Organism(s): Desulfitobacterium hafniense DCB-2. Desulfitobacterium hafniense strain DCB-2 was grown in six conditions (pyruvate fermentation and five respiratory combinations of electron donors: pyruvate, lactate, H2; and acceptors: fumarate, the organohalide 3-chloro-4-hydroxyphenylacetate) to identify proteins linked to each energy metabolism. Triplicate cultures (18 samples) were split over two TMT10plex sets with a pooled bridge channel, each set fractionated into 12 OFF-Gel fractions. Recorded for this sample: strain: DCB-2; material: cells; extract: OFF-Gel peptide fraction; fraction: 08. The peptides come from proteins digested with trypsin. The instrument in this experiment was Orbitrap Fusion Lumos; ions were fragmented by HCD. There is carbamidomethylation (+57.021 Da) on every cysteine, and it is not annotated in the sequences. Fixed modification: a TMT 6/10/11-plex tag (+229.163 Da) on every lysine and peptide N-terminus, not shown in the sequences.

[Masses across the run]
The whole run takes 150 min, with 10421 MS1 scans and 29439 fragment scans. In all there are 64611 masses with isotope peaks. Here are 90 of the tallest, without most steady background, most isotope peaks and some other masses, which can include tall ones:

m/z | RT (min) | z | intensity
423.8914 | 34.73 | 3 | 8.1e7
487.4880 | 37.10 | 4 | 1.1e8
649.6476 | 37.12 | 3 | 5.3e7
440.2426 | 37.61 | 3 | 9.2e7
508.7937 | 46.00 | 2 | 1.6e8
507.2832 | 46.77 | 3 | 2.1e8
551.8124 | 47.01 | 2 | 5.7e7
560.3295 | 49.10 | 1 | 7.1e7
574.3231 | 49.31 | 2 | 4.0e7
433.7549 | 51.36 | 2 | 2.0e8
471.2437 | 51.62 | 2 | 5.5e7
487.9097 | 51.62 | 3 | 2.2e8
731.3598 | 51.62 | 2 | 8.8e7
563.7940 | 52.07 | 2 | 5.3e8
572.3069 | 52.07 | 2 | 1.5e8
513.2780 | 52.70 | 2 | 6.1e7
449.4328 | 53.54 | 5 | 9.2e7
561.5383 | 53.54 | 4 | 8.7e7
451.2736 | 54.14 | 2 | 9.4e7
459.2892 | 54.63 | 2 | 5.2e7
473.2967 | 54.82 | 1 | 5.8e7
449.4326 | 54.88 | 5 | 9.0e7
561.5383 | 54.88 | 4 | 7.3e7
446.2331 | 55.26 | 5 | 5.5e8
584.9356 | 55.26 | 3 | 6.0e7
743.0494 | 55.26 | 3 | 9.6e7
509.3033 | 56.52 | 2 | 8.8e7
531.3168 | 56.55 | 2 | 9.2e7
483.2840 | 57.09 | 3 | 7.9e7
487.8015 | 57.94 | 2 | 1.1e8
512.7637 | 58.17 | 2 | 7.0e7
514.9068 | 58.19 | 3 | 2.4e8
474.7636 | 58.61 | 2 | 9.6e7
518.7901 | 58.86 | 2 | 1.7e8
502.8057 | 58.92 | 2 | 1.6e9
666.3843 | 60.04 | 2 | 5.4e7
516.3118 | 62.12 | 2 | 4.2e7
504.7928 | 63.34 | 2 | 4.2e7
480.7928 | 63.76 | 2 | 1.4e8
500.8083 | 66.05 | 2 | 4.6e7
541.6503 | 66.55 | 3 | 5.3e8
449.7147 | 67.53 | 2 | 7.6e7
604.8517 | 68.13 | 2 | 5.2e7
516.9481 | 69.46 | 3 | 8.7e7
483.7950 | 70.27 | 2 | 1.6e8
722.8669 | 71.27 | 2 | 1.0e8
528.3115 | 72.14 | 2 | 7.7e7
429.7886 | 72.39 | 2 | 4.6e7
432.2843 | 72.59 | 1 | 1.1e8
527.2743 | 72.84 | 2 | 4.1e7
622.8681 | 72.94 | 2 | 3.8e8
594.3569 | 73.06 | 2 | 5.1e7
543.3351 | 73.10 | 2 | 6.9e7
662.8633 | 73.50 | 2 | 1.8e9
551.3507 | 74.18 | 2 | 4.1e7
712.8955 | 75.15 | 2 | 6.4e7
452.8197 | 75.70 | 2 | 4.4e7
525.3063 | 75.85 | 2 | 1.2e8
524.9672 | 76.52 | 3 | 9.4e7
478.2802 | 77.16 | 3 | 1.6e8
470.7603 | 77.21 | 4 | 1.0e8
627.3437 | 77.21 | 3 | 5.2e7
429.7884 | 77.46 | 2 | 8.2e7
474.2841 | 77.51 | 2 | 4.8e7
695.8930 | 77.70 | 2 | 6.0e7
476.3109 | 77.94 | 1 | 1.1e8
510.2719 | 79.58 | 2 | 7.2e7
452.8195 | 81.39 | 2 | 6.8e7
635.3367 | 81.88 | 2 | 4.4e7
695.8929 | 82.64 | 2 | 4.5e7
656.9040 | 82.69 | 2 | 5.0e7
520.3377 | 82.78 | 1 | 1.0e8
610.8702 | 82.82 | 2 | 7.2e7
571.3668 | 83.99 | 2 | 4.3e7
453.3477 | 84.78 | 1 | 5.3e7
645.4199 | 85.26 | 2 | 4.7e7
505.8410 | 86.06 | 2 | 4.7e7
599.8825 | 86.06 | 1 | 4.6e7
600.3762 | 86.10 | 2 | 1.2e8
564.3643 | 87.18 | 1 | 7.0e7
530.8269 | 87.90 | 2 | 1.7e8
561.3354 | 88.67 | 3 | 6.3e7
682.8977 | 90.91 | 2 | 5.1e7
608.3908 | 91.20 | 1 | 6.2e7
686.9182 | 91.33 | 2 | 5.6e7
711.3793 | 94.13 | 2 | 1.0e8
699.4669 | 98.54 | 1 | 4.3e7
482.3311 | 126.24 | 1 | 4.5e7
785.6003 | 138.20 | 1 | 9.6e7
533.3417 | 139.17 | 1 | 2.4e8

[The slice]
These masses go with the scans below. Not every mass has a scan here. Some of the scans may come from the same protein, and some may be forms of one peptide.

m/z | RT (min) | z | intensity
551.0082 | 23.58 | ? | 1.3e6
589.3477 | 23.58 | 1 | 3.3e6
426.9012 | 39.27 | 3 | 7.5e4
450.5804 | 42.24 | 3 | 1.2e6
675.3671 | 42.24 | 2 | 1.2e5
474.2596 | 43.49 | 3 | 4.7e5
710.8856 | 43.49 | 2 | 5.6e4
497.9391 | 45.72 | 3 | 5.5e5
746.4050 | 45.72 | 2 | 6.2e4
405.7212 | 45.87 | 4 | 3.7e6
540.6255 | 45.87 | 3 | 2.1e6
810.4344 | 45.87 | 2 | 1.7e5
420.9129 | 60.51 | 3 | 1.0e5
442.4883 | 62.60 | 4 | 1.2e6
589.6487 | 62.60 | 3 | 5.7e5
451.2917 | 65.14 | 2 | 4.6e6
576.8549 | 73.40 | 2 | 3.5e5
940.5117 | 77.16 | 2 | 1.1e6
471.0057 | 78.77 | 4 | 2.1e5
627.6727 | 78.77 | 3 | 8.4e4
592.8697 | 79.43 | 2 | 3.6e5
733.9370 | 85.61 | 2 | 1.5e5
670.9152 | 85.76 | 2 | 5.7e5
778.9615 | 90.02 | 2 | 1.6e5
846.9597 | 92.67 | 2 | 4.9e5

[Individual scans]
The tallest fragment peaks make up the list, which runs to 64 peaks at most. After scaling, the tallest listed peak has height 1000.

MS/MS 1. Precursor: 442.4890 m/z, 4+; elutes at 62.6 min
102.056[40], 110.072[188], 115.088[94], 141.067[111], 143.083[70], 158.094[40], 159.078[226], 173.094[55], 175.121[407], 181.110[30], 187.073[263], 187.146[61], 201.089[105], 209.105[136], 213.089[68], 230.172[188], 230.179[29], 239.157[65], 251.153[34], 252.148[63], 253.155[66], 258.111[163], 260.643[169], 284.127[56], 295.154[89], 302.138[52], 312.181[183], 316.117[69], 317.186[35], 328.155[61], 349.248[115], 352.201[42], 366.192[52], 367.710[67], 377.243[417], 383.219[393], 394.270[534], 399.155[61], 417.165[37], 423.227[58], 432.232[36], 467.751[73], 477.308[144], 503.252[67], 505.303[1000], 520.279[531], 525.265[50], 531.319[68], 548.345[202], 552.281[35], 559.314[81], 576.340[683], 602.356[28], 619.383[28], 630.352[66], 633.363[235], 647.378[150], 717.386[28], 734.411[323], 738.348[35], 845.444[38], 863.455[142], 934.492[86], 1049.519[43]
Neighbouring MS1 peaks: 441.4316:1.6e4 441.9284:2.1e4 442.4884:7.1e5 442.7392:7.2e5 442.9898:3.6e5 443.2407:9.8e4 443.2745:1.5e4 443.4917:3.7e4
Candidate peptides:
  FQAAADAETLHAHR [confident, 99%]
Assigned peaks: E immonium = 102.06, H immonium = 110.07, int AA-CO = 115.09, int AA = 143.08, y1-NH3+ = 158.09, int AD-CO = 159.08, int AE-CO = 173.09, y1+ = 175.12, int HA-CO = 181.11, int AD = 187.07, int AE = 201.09, int HA = 209.11, tag ion = 230.17, int LH = 251.15, int AAD = 258.11, y4++ = 260.64, int AET-H2O = 284.13, y2-NH3+ = 295.15, int AET = 302.14, y2+ = 312.18, int DAE = 316.12, y5++ = 317.19, a1+ = 349.25, int TLH = 352.20, y3-NH3+ = 366.19, y6++ = 367.71, b1+ = 377.24, y3+ = 383.22, int DAET = 417.17, y7-H2O++ = 423.23, y7++ = 432.23, y8++ = 467.75, a2+ = 477.31, y4-NH3+ = 503.25, b2+ = 505.30, y4+ = 520.28, y9++ = 525.27, a3+ = 548.35, b3-NH3+ = 559.31, b3+ = 576.34, a4+ = 619.38, b4-NH3+ = 630.35, y5+ = 633.36, b4+ = 647.38, y6-NH3+ = 717.39, y6+ = 734.41, y7-H2O+ = 845.44, y7+ = 863.46, y8+ = 934.49, y9+ = 1049.52

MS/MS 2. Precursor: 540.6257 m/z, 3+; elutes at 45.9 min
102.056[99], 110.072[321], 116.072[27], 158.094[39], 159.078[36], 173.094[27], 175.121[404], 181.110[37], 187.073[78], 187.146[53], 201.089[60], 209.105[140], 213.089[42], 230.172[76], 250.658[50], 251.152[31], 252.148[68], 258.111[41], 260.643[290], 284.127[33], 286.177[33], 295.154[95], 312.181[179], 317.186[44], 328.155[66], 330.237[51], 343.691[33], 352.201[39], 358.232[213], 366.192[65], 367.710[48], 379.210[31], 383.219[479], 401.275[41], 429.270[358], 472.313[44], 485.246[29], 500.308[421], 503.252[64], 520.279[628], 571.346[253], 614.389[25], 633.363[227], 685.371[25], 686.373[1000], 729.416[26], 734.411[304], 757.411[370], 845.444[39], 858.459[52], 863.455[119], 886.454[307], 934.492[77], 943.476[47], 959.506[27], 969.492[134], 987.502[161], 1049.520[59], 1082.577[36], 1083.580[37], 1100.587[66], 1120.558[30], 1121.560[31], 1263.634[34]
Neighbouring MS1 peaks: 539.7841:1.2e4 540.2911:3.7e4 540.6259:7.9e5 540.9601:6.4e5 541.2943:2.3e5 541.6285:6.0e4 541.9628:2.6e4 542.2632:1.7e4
Compared with scan 1, the neutral mass is about 147.07 Da lighter. Recurring here: scan 1's y4++, y5+, y5++, y6+, y6++, y7+, y8+ and y9+. Shifted by that mass: scan 1's b2+ to 358.23 (b1+ here), b3+ to 429.27 (b2+ here), b4+ to 500.31 (b3+ here).
Candidate peptides:
  QAAADAETLHAHR [confident, 99%]
Assigned peaks: E immonium = 102.06, H immonium = 110.07, y1-NH3+ = 158.09, int AD-CO = 159.08, int AE-CO = 173.09, y1+ = 175.12, int HA-CO = 181.11, int AD = 187.07, int AE = 201.09, int HA = 209.11, tag ion = 230.17, int LH = 251.15, int AAD = 258.11, y4++ = 260.64, y2-NH3+ = 295.15, y2+ = 312.18, y5++ = 317.19, a1+ = 330.24, int TLH = 352.20, b1+ = 358.23, y3-NH3+ = 366.19, y6++ = 367.71, y3+ = 383.22, a2+ = 401.28, b2+ = 429.27, a3+ = 472.31, b3+ = 500.31, y4-NH3+ = 503.25, y4+ = 520.28, b4+ = 571.35, y5+ = 633.36, b5+ = 686.37, a6+ = 729.42, y6+ = 734.41, b6+ = 757.41, y7-H2O+ = 845.44, a7+ = 858.46, y7+ = 863.46, b7+ = 886.45, y8+ = 934.49, a8+ = 959.51, b8-H2O+ = 969.49, b8+ = 987.50, y9+ = 1049.52, b9-H2O+ = 1082.58, b9-H2O+ 13C = 1083.58, b9+ = 1100.59, y10+ = 1120.56, y10+ 13C = 1121.56

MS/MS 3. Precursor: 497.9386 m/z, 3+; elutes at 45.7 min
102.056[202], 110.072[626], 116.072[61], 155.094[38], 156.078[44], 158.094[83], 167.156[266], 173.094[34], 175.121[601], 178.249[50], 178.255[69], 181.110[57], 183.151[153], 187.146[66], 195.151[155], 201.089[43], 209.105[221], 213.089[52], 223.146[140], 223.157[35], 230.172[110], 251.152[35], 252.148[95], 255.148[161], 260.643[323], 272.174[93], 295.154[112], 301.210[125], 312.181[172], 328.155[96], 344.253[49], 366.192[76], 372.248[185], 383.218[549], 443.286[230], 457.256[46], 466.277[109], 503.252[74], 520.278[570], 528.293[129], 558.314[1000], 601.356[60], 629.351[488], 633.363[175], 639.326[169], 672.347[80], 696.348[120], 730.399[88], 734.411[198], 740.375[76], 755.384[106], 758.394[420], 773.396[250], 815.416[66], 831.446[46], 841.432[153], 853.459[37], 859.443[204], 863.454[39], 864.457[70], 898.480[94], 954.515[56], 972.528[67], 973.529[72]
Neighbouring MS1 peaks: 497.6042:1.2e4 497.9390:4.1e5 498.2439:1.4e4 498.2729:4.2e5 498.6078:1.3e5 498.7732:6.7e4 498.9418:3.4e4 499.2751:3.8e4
Compared with scan 2, the neutral mass is about 128.06 Da lighter. The peaks in common include scan 2's y1+, y2+, y3+, y4+, y4++, y5+, y6+ and y7+. Moved by the same mass: that scan's b2+ to 301.21 (b1+ here), b3+ to 372.25 (b2+ here), b4+ to 443.29 (b3+ here), b5+ to 558.31 (b4+ here), b6+ to 629.35 (b5+ here).
Candidate peptides:
  AAADAETLHAHR [confident, 99%]
Assigned peaks: E immonium = 102.06, H immonium = 110.07, y1-NH3+ = 158.09, int AE-CO = 173.09, y1+ = 175.12, int HA-CO = 181.11, int AE = 201.09, int HA = 209.11, int LH-CO = 223.16, tag ion = 230.17, int LH = 251.15, y4++ = 260.64, y2-NH3+ = 295.15, b1+ = 301.21, y2+ = 312.18, a2+ = 344.25, y3-NH3+ = 366.19, b2+ = 372.25, y3+ = 383.22, b3+ = 443.29, y4-NH3+ = 503.25, y4+ = 520.28, b4+ = 558.31, a5+ = 601.36, b5+ = 629.35, y5+ = 633.36, a6+ = 730.40, y6+ = 734.41, b6+ = 758.39, a7+ = 831.45, b7-H2O+ = 841.43, b7+ = 859.44, y7+ = 863.45, b8-H2O+ = 954.52, b8+ = 972.53, b8+ 13C = 973.53

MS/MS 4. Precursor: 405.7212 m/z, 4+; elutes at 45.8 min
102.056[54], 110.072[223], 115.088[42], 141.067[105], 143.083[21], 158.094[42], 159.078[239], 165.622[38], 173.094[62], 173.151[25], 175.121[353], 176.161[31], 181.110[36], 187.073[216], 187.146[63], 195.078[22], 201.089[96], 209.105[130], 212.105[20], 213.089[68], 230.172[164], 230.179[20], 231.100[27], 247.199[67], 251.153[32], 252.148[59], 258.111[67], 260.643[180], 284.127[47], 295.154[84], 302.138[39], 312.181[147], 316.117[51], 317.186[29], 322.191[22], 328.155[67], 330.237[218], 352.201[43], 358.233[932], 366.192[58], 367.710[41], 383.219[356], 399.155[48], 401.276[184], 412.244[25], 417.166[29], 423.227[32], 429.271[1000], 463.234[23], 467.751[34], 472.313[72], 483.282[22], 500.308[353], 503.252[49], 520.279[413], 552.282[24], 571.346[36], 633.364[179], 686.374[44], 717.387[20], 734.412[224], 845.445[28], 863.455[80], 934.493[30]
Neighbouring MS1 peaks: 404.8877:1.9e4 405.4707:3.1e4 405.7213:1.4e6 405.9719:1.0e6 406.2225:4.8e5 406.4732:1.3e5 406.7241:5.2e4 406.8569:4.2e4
The same neutral mass as scan 2, in a different charge state and at about the same time. The peaks in common include that scan's y4+, y4++, y5+, y5++, y6+, y6++, y7+ and y8+.
Candidate peptides:
  QAAADAETLHAHR [confident, 99%]
Assigned peaks: E immonium = 102.06, H immonium = 110.07, int AA-CO = 115.09, int AA = 143.08, y1-NH3+ = 158.09, int AD-CO = 159.08, int AE-CO = 173.09, y1+ = 175.12, int HA-CO = 181.11, int AD = 187.07, int AE = 201.09, int HA = 209.11, int ET-H2O = 213.09, tag ion = 230.17, int ET = 231.10, int LH = 251.15, int AAD = 258.11, y4++ = 260.64, int AET-H2O = 284.13, y2-NH3+ = 295.15, int AET = 302.14, y2+ = 312.18, int DAE = 316.12, y5++ = 317.19, int LHA = 322.19, a1+ = 330.24, int TLH = 352.20, b1+ = 358.23, y3-NH3+ = 366.19, y6++ = 367.71, y3+ = 383.22, a2+ = 401.28, b2-NH3+ = 412.24, int DAET = 417.17, y7-H2O++ = 423.23, b2+ = 429.27, y8++ = 467.75, a3+ = 472.31, b3-NH3+ = 483.28, b3+ = 500.31, y4-NH3+ = 503.25, y4+ = 520.28, b4+ = 571.35, y5+ = 633.36, b5+ = 686.37, y6-NH3+ = 717.39, y6+ = 734.41, y7-H2O+ = 845.45, y7+ = 863.46, y8+ = 934.49

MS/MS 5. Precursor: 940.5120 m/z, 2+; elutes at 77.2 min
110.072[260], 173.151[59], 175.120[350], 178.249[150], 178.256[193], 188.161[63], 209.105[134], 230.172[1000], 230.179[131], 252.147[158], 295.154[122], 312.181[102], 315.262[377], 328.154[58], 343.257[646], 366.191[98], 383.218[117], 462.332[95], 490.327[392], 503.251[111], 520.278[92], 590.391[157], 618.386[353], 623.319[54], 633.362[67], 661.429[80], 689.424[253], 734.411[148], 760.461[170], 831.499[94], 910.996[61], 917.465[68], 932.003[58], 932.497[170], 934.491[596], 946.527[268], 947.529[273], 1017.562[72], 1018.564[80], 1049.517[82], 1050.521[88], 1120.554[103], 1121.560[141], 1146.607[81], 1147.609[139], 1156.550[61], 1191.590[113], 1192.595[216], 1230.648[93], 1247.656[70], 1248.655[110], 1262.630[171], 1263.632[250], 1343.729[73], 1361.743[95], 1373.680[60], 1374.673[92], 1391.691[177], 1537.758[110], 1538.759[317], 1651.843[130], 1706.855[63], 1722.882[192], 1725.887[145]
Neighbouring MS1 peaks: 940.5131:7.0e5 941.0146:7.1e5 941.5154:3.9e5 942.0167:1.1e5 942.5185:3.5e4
Against scan 1, this peptide measures about 113.08 Da heavier. Recurring here: that scan's y1+, y2+, y3+, y4+, y5+, y6+, y8+ and y9+. Moved by the same mass: that scan's b1+ to 490.33 (b2+ here), b2+ to 618.39 (b3+ here), b3+ to 689.42 (b4+ here), b4+ to 760.46 (b5+ here).
Candidate peptides:
  LFQAAADAETLHAHR [confident, 99%]
Assigned peaks: H immonium = 110.07, y1+ = 175.12, int HA = 209.11, tag ion = 230.17, y2-NH3+ = 295.15, y2+ = 312.18, a1+ = 315.26, b1+ = 343.26, y3-NH3+ = 366.19, y3+ = 383.22, a2+ = 462.33, b2+ = 490.33, y4-NH3+ = 503.25, y4+ = 520.28, a3+ = 590.39, b3+ = 618.39, y5+ = 633.36, a4+ = 661.43, b4+ = 689.42, y6+ = 734.41, b5+ = 760.46, b6+ = 831.50, y8-NH3+ = 917.47, p-NH3++ = 932.00, y8+ = 934.49, b7+ = 946.53, b7+ 13C = 947.53, b8+ = 1017.56, b8+ 13C = 1018.56, y9+ = 1049.52, y9+ 13C = 1050.52, y10+ = 1120.55, y10+ 13C = 1121.56, b9+ = 1146.61, y11+ = 1191.59, b10+ = 1247.66, y12+ = 1262.63, y12+ 13C = 1263.63, y14+ = 1537.76

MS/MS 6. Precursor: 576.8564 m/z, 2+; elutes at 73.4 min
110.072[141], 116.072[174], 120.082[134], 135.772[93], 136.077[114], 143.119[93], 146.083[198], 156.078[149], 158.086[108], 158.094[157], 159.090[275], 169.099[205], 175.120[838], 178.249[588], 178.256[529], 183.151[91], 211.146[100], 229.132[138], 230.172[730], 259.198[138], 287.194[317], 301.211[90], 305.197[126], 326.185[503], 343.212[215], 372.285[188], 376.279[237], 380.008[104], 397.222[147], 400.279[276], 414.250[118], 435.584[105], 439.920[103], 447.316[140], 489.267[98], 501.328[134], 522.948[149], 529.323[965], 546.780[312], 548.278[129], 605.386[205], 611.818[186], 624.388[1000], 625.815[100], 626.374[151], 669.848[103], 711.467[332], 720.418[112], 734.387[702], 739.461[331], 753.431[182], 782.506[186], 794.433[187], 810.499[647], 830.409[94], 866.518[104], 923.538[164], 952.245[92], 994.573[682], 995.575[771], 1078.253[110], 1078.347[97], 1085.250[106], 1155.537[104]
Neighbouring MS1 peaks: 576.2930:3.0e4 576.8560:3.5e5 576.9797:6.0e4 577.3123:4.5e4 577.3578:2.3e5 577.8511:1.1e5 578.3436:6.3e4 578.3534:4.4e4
Candidate peptides:
  GIEPLAPAR [confident, 99%]
Assigned peaks: y1-NH3+ = 158.09, int AP = 169.10, y1+ = 175.12, int PL-CO = 183.15, int PL = 211.15, y2-NH3+ = 229.13, tag ion = 230.17, a1+ = 259.20, b1+ = 287.19, y3-NH3+ = 326.19, y3+ = 343.21, a2+ = 372.29, y4-NH3+ = 397.22, b2+ = 400.28, y4+ = 414.25, a3+ = 501.33, b3+ = 529.32, y6+ = 624.39, b4+ = 626.37, a5+ = 711.47, b5+ = 739.46, y7+ = 753.43, a6+ = 782.51, b6+ = 810.50, y8+ = 866.52

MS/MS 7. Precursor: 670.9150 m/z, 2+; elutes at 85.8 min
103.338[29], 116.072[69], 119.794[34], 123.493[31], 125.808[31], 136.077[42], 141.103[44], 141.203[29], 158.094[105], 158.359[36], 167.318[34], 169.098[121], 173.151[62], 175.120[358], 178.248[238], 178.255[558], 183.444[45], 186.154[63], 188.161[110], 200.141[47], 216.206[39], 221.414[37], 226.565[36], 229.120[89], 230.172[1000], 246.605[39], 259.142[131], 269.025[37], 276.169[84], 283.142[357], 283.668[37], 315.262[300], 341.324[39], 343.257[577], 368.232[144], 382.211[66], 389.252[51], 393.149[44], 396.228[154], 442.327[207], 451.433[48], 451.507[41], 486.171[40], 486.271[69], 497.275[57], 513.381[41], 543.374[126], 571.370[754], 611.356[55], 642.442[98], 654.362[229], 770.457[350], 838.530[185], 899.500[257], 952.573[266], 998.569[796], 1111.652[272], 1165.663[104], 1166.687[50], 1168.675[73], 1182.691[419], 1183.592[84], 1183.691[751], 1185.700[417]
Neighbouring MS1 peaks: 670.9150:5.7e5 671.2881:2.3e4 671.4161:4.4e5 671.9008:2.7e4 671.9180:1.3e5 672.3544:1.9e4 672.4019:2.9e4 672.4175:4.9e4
Candidate peptides:
  IVEVPANITR [confident, 99%]
Assigned peaks: int PA-CO = 141.10, y1-NH3+ = 158.09, int PA = 169.10, y1+ = 175.12, int VE = 229.12, tag ion = 230.17, y2-NH3+ = 259.14, y2+ = 276.17, int PAN = 283.14, a1+ = 315.26, b1+ = 343.26, int VPAN = 382.21, y3+ = 389.25, int PANI = 396.23, b2+ = 442.33, y4-NH3+ = 486.27, int PANIT = 497.28, a3+ = 543.37, b3+ = 571.37, y6-NH3+ = 654.36, y7+ = 770.46, b6+ = 838.53, y8+ = 899.50, b7+ = 952.57, y9+ = 998.57

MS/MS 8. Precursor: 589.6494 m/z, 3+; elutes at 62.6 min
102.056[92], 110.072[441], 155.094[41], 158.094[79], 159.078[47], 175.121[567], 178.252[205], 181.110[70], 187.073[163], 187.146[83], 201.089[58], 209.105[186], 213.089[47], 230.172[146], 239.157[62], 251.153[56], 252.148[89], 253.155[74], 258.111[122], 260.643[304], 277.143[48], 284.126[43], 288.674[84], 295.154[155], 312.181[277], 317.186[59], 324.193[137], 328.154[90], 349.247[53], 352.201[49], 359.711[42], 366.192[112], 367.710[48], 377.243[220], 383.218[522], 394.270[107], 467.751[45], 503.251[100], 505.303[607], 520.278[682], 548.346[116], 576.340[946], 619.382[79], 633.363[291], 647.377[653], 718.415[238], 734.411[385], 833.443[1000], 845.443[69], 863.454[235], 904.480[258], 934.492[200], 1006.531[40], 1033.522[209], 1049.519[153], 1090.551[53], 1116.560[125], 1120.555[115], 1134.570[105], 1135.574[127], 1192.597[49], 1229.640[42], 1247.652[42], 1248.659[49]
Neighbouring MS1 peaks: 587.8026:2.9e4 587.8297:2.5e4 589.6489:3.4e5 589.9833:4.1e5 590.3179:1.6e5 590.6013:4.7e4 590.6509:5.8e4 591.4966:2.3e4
The same neutral mass as scan 1, in a different charge state and at about the same time. The peaks in common include scan 1's y5+, y5++, y6+, y6++, y7+, y8+, y8++ and y9+.
Candidate peptides:
  FQAAADAETLHAHR [confident, 99%]
Assigned peaks: E immonium = 102.06, H immonium = 110.07, y1-NH3+ = 158.09, int AD-CO = 159.08, y1+ = 175.12, int HA-CO = 181.11, int AD = 187.07, int AE = 201.09, int HA = 209.11, tag ion = 230.17, int LH = 251.15, int AAD = 258.11, y4++ = 260.64, y2-NH3+ = 295.15, y2+ = 312.18, y5++ = 317.19, a1+ = 349.25, int TLH = 352.20, y3-NH3+ = 366.19, y6++ = 367.71, b1+ = 377.24, y3+ = 383.22, y8++ = 467.75, y4-NH3+ = 503.25, b2+ = 505.30, y4+ = 520.28, a3+ = 548.35, b3+ = 576.34, a4+ = 619.38, y5+ = 633.36, b4+ = 647.38, b5+ = 718.42, y6+ = 734.41, b6+ = 833.44, y7-H2O+ = 845.44, y7+ = 863.45, b7+ = 904.48, y8+ = 934.49, b8+ = 1033.52, y9+ = 1049.52, b9-H2O+ = 1116.56, y10+ = 1120.56, b9+ = 1134.57, b9+ 13C = 1135.57, b10-H2O+ = 1229.64, b10+ = 1247.65, b10+ 13C = 1248.66

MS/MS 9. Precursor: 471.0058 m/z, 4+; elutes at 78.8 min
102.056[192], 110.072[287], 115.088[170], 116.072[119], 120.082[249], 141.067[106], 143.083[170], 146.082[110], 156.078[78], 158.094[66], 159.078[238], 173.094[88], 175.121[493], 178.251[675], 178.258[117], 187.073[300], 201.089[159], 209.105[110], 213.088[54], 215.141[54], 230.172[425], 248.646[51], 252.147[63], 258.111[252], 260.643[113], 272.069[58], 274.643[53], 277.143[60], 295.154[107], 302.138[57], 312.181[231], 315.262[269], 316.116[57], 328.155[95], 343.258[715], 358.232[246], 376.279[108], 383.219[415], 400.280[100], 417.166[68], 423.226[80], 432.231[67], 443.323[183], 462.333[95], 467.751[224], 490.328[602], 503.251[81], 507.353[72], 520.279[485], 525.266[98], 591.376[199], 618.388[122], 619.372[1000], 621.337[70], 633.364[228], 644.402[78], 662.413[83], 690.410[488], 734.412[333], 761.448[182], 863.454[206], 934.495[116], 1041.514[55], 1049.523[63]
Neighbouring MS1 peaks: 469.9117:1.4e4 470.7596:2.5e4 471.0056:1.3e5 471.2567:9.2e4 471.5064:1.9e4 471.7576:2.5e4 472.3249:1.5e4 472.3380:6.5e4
Compared with scan 5, the neutral mass is about 0.98 Da heavier. The peaks in common include scan 5's y1+, y2+, y3+, y4+, y5+, y6+, y8+ and y9+. Moved by the same mass: that scan's b3+ to 619.37, b4+ to 690.41, b5+ to 761.45.
Candidate peptides:
  LFQ(deam)AAADAETLHAHR [confident, 98%]
Assigned peaks: E immonium = 102.06, H immonium = 110.07, int AA-CO = 115.09, F immonium = 120.08, int AA = 143.08, y1-NH3+ = 158.09, int AD-CO = 159.08, int Q(deam)A-CO = 173.09, y1+ = 175.12, int AD = 187.07, int Q(deam)A = 201.09, int HA = 209.11, int TL = 215.14, tag ion = 230.17, int AAD = 258.11, y4++ = 260.64, y2-NH3+ = 295.15, int AET = 302.14, y2+ = 312.18, a1+ = 315.26, int DAE = 316.12, b1+ = 343.26, y3+ = 383.22, int DAET = 417.17, y7-H2O++ = 423.23, y7++ = 432.23, a2+ = 462.33, y8++ = 467.75, b2+ = 490.33, y4-NH3+ = 503.25, y4+ = 520.28, y9++ = 525.27, a3+ = 591.38, b3+ = 619.37, y5+ = 633.36, a4+ = 662.41, b4+ = 690.41, y6+ = 734.41, b5+ = 761.45, y7+ = 863.45, y8+ = 934.50, y9+ = 1049.52

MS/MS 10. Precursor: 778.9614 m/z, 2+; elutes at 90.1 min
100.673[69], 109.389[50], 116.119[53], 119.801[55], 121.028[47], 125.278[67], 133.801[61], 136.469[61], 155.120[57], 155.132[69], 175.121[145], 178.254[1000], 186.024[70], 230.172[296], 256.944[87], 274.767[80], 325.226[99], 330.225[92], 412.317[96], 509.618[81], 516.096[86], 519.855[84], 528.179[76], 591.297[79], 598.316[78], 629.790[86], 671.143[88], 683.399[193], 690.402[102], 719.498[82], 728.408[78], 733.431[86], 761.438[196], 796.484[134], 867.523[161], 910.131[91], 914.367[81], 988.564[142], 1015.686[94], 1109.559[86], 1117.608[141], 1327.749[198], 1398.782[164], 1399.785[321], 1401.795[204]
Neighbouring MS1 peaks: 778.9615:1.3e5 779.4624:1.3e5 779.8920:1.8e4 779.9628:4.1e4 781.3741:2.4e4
Candidate peptides:
  PIENIAPGVVYR [confident, 99%]
Assigned peaks: y1+ = 175.12, tag ion = 230.17, a2+ = 412.32, b4+ = 683.40, y6+ = 690.40, y7+ = 761.44, b5+ = 796.48, b6+ = 867.52, y9+ = 988.56, y10+ = 1117.61

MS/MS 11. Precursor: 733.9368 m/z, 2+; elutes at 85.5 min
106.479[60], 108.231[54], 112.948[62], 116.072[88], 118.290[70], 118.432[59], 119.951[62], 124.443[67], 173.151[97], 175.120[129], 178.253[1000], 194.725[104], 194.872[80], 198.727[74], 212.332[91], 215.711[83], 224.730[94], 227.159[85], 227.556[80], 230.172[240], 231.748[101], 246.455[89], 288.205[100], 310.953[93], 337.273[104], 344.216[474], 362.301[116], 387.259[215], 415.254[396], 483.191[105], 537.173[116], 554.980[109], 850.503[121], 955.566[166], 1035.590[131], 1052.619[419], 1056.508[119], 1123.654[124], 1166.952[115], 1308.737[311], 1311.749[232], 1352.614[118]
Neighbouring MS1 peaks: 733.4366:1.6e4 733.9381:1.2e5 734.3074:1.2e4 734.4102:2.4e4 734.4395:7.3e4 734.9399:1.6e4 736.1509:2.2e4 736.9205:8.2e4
Candidate peptides:
  NAPPIQISELR [fairly confident, 90%]
Assigned peaks: y1+ = 175.12, tag ion = 230.17, y2+ = 288.21, b1+ = 344.22, a2+ = 387.26, b2+ = 415.25, b6+ = 850.50, y8+ = 955.57, y9-NH3+ = 1035.59, y9+ = 1052.62, y10+ = 1123.65

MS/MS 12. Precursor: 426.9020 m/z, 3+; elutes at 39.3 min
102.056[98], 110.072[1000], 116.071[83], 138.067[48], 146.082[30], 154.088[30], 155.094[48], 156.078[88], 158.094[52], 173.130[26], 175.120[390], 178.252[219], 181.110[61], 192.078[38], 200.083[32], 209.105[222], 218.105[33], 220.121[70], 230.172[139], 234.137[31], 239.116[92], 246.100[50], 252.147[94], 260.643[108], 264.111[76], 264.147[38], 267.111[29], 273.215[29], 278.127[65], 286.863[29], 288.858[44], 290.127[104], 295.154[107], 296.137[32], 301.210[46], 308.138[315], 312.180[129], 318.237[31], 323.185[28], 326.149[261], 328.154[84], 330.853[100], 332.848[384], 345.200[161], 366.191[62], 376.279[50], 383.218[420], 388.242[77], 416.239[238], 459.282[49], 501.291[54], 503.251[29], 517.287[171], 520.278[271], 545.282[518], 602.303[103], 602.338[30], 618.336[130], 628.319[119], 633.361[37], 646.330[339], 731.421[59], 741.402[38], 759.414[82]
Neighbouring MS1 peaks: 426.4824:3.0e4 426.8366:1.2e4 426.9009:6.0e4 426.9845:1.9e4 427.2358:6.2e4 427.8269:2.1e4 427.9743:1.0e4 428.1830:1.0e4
Against scan 3, this peptide measures about 213.11 Da lighter. Recurring here: that scan's y1+, y2+, y3+, y4+, y4++ and y5+. Moved by the same mass: scan 3's b4+ to 345.20 (b1+ here), b5+ to 416.24 (b2+ here), b6+ to 545.28 (b3+ here), b7+ to 646.33 (b4+ here), b8+ to 759.41 (b5+ here).
Candidate peptides:
  DAETLHAHR [confident, 99%]
Assigned peaks: E immonium = 102.06, H immonium = 110.07, y1-NH3+ = 158.09, y1+ = 175.12, int HA-CO = 181.11, int HA = 209.11, tag ion = 230.17, y4++ = 260.64, y2-NH3+ = 295.15, y2+ = 312.18, b1+ = 345.20, y3-NH3+ = 366.19, y3+ = 383.22, a2+ = 388.24, b2+ = 416.24, y4-NH3+ = 503.25, a3+ = 517.29, y4+ = 520.28, b3+ = 545.28, a4+ = 618.34, b4-H2O+ = 628.32, y5+ = 633.36, b4+ = 646.33, a5+ = 731.42, b5-H2O+ = 741.40, b5+ = 759.41

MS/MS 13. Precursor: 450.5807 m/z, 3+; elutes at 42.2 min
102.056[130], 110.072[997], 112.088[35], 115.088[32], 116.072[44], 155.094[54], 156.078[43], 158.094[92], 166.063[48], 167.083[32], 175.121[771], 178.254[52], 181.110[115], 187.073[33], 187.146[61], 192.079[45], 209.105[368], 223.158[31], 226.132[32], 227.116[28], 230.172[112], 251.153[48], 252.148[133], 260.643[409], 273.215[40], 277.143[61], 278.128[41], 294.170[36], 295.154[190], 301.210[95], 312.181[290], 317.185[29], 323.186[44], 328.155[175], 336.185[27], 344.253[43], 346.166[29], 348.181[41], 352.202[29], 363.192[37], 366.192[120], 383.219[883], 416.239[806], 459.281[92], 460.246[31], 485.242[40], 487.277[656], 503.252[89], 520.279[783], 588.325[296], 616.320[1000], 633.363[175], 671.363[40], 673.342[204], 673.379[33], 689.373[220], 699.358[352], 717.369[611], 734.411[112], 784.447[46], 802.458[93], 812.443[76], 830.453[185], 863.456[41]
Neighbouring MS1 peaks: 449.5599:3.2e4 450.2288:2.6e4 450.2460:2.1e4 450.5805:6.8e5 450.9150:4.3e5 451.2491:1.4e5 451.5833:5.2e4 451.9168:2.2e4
Against scan 12, this peptide measures about 71.04 Da heavier. Recurring here: scan 12's y1+, y2+, y3+, y4+, y4++ and y5+. Shifted by that mass: that scan's b1+ to 416.24 (b2+ here), b2+ to 487.28 (b3+ here), b3+ to 616.32 (b4+ here), b4+ to 717.37 (b5+ here), b5+ to 830.45 (b6+ here).
Candidate peptides:
  ADAETLHAHR [confident, 99%]
Assigned peaks: E immonium = 102.06, H immonium = 110.07, R-NH3 immonium = 112.09, y1-NH3+ = 158.09, y1+ = 175.12, int HA-CO = 181.11, int DA = 187.07, int HA = 209.11, int LH-CO = 223.16, tag ion = 230.17, int LH = 251.15, y4++ = 260.64, a1+ = 273.22, y2-H2O+ = 294.17, y2-NH3+ = 295.15, b1+ = 301.21, y2+ = 312.18, y5++ = 317.19, int HAH = 346.17, int TLH = 352.20, y3-NH3+ = 366.19, y3+ = 383.22, b2+ = 416.24, a3+ = 459.28, b3+ = 487.28, y4-NH3+ = 503.25, y4+ = 520.28, a4+ = 588.33, b4+ = 616.32, y5+ = 633.36, a5+ = 689.37, b5-H2O+ = 699.36, b5+ = 717.37, y6+ = 734.41, a6+ = 802.46, b6-H2O+ = 812.44, b6+ = 830.45, y7+ = 863.46

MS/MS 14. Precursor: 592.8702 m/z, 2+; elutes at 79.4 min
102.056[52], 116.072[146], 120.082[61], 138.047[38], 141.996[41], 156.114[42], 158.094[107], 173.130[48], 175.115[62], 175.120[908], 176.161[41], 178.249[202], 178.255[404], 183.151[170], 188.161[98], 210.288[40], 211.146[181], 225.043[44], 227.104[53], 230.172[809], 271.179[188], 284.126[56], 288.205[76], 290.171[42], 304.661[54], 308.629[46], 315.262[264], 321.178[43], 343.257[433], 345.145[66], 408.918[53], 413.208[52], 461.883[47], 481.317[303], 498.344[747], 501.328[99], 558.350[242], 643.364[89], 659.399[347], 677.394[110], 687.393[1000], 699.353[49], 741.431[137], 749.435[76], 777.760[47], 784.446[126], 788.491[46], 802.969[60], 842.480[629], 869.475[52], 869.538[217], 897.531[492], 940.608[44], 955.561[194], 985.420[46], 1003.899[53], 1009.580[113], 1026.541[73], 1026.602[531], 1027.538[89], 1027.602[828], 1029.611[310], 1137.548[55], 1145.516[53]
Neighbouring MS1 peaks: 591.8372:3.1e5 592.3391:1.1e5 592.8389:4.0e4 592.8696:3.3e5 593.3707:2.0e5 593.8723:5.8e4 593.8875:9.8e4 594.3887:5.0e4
Candidate peptides:
  ITGGEPLIR [confident, 99%]
Assigned peaks: E immonium = 102.06, y1-NH3+ = 158.09, y1+ = 175.12, int PL-CO = 183.15, int PL = 211.15, int EP = 227.10, tag ion = 230.17, y2-NH3+ = 271.18, int GEP = 284.13, y2+ = 288.21, a1+ = 315.26, b1+ = 343.26, int TGGE = 345.15, y4-NH3+ = 481.32, y4+ = 498.34, b3+ = 501.33, b4+ = 558.35, a5+ = 659.40, b5+ = 687.39, y7+ = 741.43, b6+ = 784.45, y8+ = 842.48, a7+ = 869.54, b7+ = 897.53

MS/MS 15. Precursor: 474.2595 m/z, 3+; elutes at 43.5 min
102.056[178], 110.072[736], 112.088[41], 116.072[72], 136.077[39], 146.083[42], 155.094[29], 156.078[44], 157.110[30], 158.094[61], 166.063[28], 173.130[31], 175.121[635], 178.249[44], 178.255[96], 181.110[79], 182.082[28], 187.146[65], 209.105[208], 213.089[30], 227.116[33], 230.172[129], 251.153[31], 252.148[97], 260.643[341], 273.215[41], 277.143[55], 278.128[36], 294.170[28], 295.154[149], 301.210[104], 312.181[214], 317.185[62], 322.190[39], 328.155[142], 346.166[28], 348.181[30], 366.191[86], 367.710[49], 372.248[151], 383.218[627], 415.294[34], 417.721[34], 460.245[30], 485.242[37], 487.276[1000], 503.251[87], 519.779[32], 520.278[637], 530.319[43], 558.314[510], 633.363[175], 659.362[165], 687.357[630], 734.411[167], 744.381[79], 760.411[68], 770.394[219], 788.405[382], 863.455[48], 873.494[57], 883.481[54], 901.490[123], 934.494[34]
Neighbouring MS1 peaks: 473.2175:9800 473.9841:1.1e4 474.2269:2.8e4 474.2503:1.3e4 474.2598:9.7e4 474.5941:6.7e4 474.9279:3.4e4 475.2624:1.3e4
Against scan 13, this peptide measures about 71.04 Da heavier. Recurring here: scan 13's y2+, y3+, y4+, y4++, y5+, y5++, y6+ and y7+. Moved by the same mass: that scan's b2+ to 487.28 (b3+ here), b3+ to 558.31 (b4+ here), b4+ to 687.36 (b5+ here), b5+ to 788.41 (b6+ here), b6+ to 901.49 (b7+ here).
Candidate peptides:
  AADAETLHAHR [confident, 99%]
Assigned peaks: E immonium = 102.06, H immonium = 110.07, R-NH3 immonium = 112.09, y1-H2O+ = 157.11, y1-NH3+ = 158.09, y1+ = 175.12, int HA-CO = 181.11, int HA = 209.11, tag ion = 230.17, int LH = 251.15, y4++ = 260.64, a1+ = 273.22, y2-H2O+ = 294.17, y2-NH3+ = 295.15, b1+ = 301.21, y2+ = 312.18, y5++ = 317.19, int LHA = 322.19, int HAH = 346.17, y3-NH3+ = 366.19, y6++ = 367.71, b2+ = 372.25, y3+ = 383.22, b3+ = 487.28, y4-NH3+ = 503.25, b8++ = 519.78, y4+ = 520.28, a4+ = 530.32, b4+ = 558.31, y5+ = 633.36, a5+ = 659.36, b5+ = 687.36, y6+ = 734.41, a6+ = 760.41, b6-H2O+ = 770.39, b6+ = 788.41, y7+ = 863.46, a7+ = 873.49, b7-H2O+ = 883.48, b7+ = 901.49, y8+ = 934.49

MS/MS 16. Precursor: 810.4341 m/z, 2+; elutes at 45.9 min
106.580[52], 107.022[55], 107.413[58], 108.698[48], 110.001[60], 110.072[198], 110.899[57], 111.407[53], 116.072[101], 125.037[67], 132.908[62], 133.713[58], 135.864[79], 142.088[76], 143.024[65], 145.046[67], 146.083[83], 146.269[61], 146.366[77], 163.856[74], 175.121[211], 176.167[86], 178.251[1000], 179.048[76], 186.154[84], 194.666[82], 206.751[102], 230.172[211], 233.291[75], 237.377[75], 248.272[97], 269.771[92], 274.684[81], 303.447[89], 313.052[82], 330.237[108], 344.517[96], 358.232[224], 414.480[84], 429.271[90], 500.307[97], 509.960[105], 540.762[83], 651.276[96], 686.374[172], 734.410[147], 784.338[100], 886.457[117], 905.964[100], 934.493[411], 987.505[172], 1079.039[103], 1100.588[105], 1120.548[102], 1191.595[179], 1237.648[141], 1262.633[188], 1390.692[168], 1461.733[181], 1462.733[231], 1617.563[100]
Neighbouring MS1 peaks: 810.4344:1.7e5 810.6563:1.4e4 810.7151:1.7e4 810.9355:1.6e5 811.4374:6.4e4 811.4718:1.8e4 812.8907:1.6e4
Same neutral mass as scan 2, in a different charge state and at about the same time. Shared peaks include that scan's b3+, b5+, b7+, b8+, b9+, y1+, y6+ and y8+.
Candidate peptides:
  QAAADAETLHAHR [confident, 99%]
Assigned peaks: H immonium = 110.07, y1+ = 175.12, tag ion = 230.17, a1+ = 330.24, b1+ = 358.23, b2+ = 429.27, b3+ = 500.31, b5+ = 686.37, y6+ = 734.41, b7+ = 886.46, y8+ = 934.49, b8+ = 987.51, b9+ = 1100.59, y11+ = 1191.60, b10+ = 1237.65, y12+ = 1262.63

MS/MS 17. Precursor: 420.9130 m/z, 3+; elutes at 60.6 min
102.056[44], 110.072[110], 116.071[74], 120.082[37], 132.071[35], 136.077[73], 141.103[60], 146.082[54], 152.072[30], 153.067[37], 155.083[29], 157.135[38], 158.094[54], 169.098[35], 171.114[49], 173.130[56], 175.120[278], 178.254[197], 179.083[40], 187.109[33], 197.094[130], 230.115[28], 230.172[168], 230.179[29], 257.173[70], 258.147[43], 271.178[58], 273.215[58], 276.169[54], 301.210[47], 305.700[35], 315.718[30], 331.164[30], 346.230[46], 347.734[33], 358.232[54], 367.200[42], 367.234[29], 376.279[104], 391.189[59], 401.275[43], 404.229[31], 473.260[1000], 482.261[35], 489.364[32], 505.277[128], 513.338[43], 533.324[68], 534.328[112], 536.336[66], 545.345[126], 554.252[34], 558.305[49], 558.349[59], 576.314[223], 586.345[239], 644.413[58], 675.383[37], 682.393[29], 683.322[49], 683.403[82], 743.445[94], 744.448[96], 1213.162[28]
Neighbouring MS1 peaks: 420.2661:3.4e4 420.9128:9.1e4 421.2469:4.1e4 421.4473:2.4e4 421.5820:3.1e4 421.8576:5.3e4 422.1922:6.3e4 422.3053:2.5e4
Candidate peptides:
  AGDIVATQTR [confident, 99%]
Assigned peaks: y1-NH3+ = 158.09, int VA = 171.11, y1+ = 175.12, int TQ = 230.12, tag ion = 230.17, a1+ = 273.22, y2+ = 276.17, b1+ = 301.21, int TQT = 331.16, b2+ = 358.23, y3+ = 404.23, b3+ = 473.26, y4+ = 505.28, y5-H2O+ = 558.31, a4+ = 558.35, y5+ = 576.31, b4+ = 586.35, y6+ = 675.38

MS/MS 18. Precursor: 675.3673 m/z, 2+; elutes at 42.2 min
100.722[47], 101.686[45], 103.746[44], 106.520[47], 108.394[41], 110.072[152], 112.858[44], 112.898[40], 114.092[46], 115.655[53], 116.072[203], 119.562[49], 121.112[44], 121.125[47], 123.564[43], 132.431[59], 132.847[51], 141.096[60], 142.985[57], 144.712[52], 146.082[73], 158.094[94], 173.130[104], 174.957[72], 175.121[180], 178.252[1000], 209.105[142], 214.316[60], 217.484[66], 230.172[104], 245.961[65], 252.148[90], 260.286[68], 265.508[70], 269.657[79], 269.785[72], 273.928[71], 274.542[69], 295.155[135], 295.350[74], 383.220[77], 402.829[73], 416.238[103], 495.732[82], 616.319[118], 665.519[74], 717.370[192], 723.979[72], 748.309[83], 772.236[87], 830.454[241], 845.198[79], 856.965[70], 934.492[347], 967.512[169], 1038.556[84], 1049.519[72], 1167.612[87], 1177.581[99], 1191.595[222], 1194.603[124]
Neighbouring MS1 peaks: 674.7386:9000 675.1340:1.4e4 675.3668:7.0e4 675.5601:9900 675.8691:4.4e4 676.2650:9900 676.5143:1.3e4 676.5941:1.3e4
The same neutral mass as scan 13, at another charge and at about the same time. The peaks in common include scan 13's b2+, b4+, b5+, b6+, y1+ and y3+.
Candidate peptides:
  ADAETLHAHR [confident, 99%]
Assigned peaks: H immonium = 110.07, y1-NH3+ = 158.09, y1+ = 175.12, tag ion = 230.17, y2-NH3+ = 295.16, y3+ = 383.22, b2+ = 416.24, b4+ = 616.32, b5+ = 717.37, b6+ = 830.45, y8+ = 934.49, b7+ = 967.51, b8+ = 1038.56, y9+ = 1049.52

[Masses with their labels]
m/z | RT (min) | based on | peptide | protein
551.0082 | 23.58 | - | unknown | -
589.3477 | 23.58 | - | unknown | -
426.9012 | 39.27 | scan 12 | DAETLHAHR | Rubrerythrin (B8FT92)
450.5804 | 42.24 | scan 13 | ADAETLHAHR | Rubrerythrin (B8FT92)
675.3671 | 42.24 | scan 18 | ADAETLHAHR | Rubrerythrin (B8FT92)
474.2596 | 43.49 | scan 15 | AADAETLHAHR | Rubrerythrin (B8FT92)
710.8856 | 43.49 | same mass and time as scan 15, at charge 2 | AADAETLHAHR | Rubrerythrin (B8FT92)
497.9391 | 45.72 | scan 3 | AAADAETLHAHR | Rubrerythrin (B8FT92)
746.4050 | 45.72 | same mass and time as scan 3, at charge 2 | AAADAETLHAHR | Rubrerythrin (B8FT92)
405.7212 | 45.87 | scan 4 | QAAADAETLHAHR | Rubrerythrin (B8FT92)
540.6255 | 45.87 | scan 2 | QAAADAETLHAHR | Rubrerythrin (B8FT92)
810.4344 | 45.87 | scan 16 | QAAADAETLHAHR | Rubrerythrin (B8FT92)
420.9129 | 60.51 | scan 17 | AGDIVATQTR | Transcriptional regulator, GntR family (B8FRU3)
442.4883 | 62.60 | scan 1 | FQAAADAETLHAHR | Rubrerythrin (B8FT92)
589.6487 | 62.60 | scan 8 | FQAAADAETLHAHR | Rubrerythrin (B8FT92)
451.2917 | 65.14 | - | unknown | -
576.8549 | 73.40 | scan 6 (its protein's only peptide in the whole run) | GIEPLAPAR | ABC transporter, CydDC cysteine exporter (CydDC-E) family, permease/ATP-binding protein CydC (B8G251) (rests on one peptide)
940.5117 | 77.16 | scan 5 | LFQAAADAETLHAHR | Rubrerythrin (B8FT92)
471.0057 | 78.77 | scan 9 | LFQ(deam)AAADAETLHAHR | Rubrerythrin (B8FT92)
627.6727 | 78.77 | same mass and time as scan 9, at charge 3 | LFQ(deam)AAADAETLHAHR | Rubrerythrin (B8FT92)
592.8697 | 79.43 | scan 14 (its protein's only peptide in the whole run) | ITGGEPLIR | moaA (rests on one peptide)
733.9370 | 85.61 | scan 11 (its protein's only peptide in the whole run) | NAPPIQISELR | Peptidase C14 caspase catalytic subunit p20 (B8FXQ8) (rests on one peptide)
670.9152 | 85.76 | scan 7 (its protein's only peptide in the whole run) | IVEVPANITR | Periplasmic binding protein (B8FUK0) (rests on one peptide)
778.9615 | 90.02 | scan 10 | PIENIAPGVVYR | atpA
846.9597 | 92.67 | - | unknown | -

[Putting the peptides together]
- Scans 1, 2, 3, 4, 5, 8, 9, 12, 13, 15, 16 and 18: 7 peptides of Rubrerythrin (Dhaf_2295, B8FT92). These scans cover residues 42-56 of its 164 residues.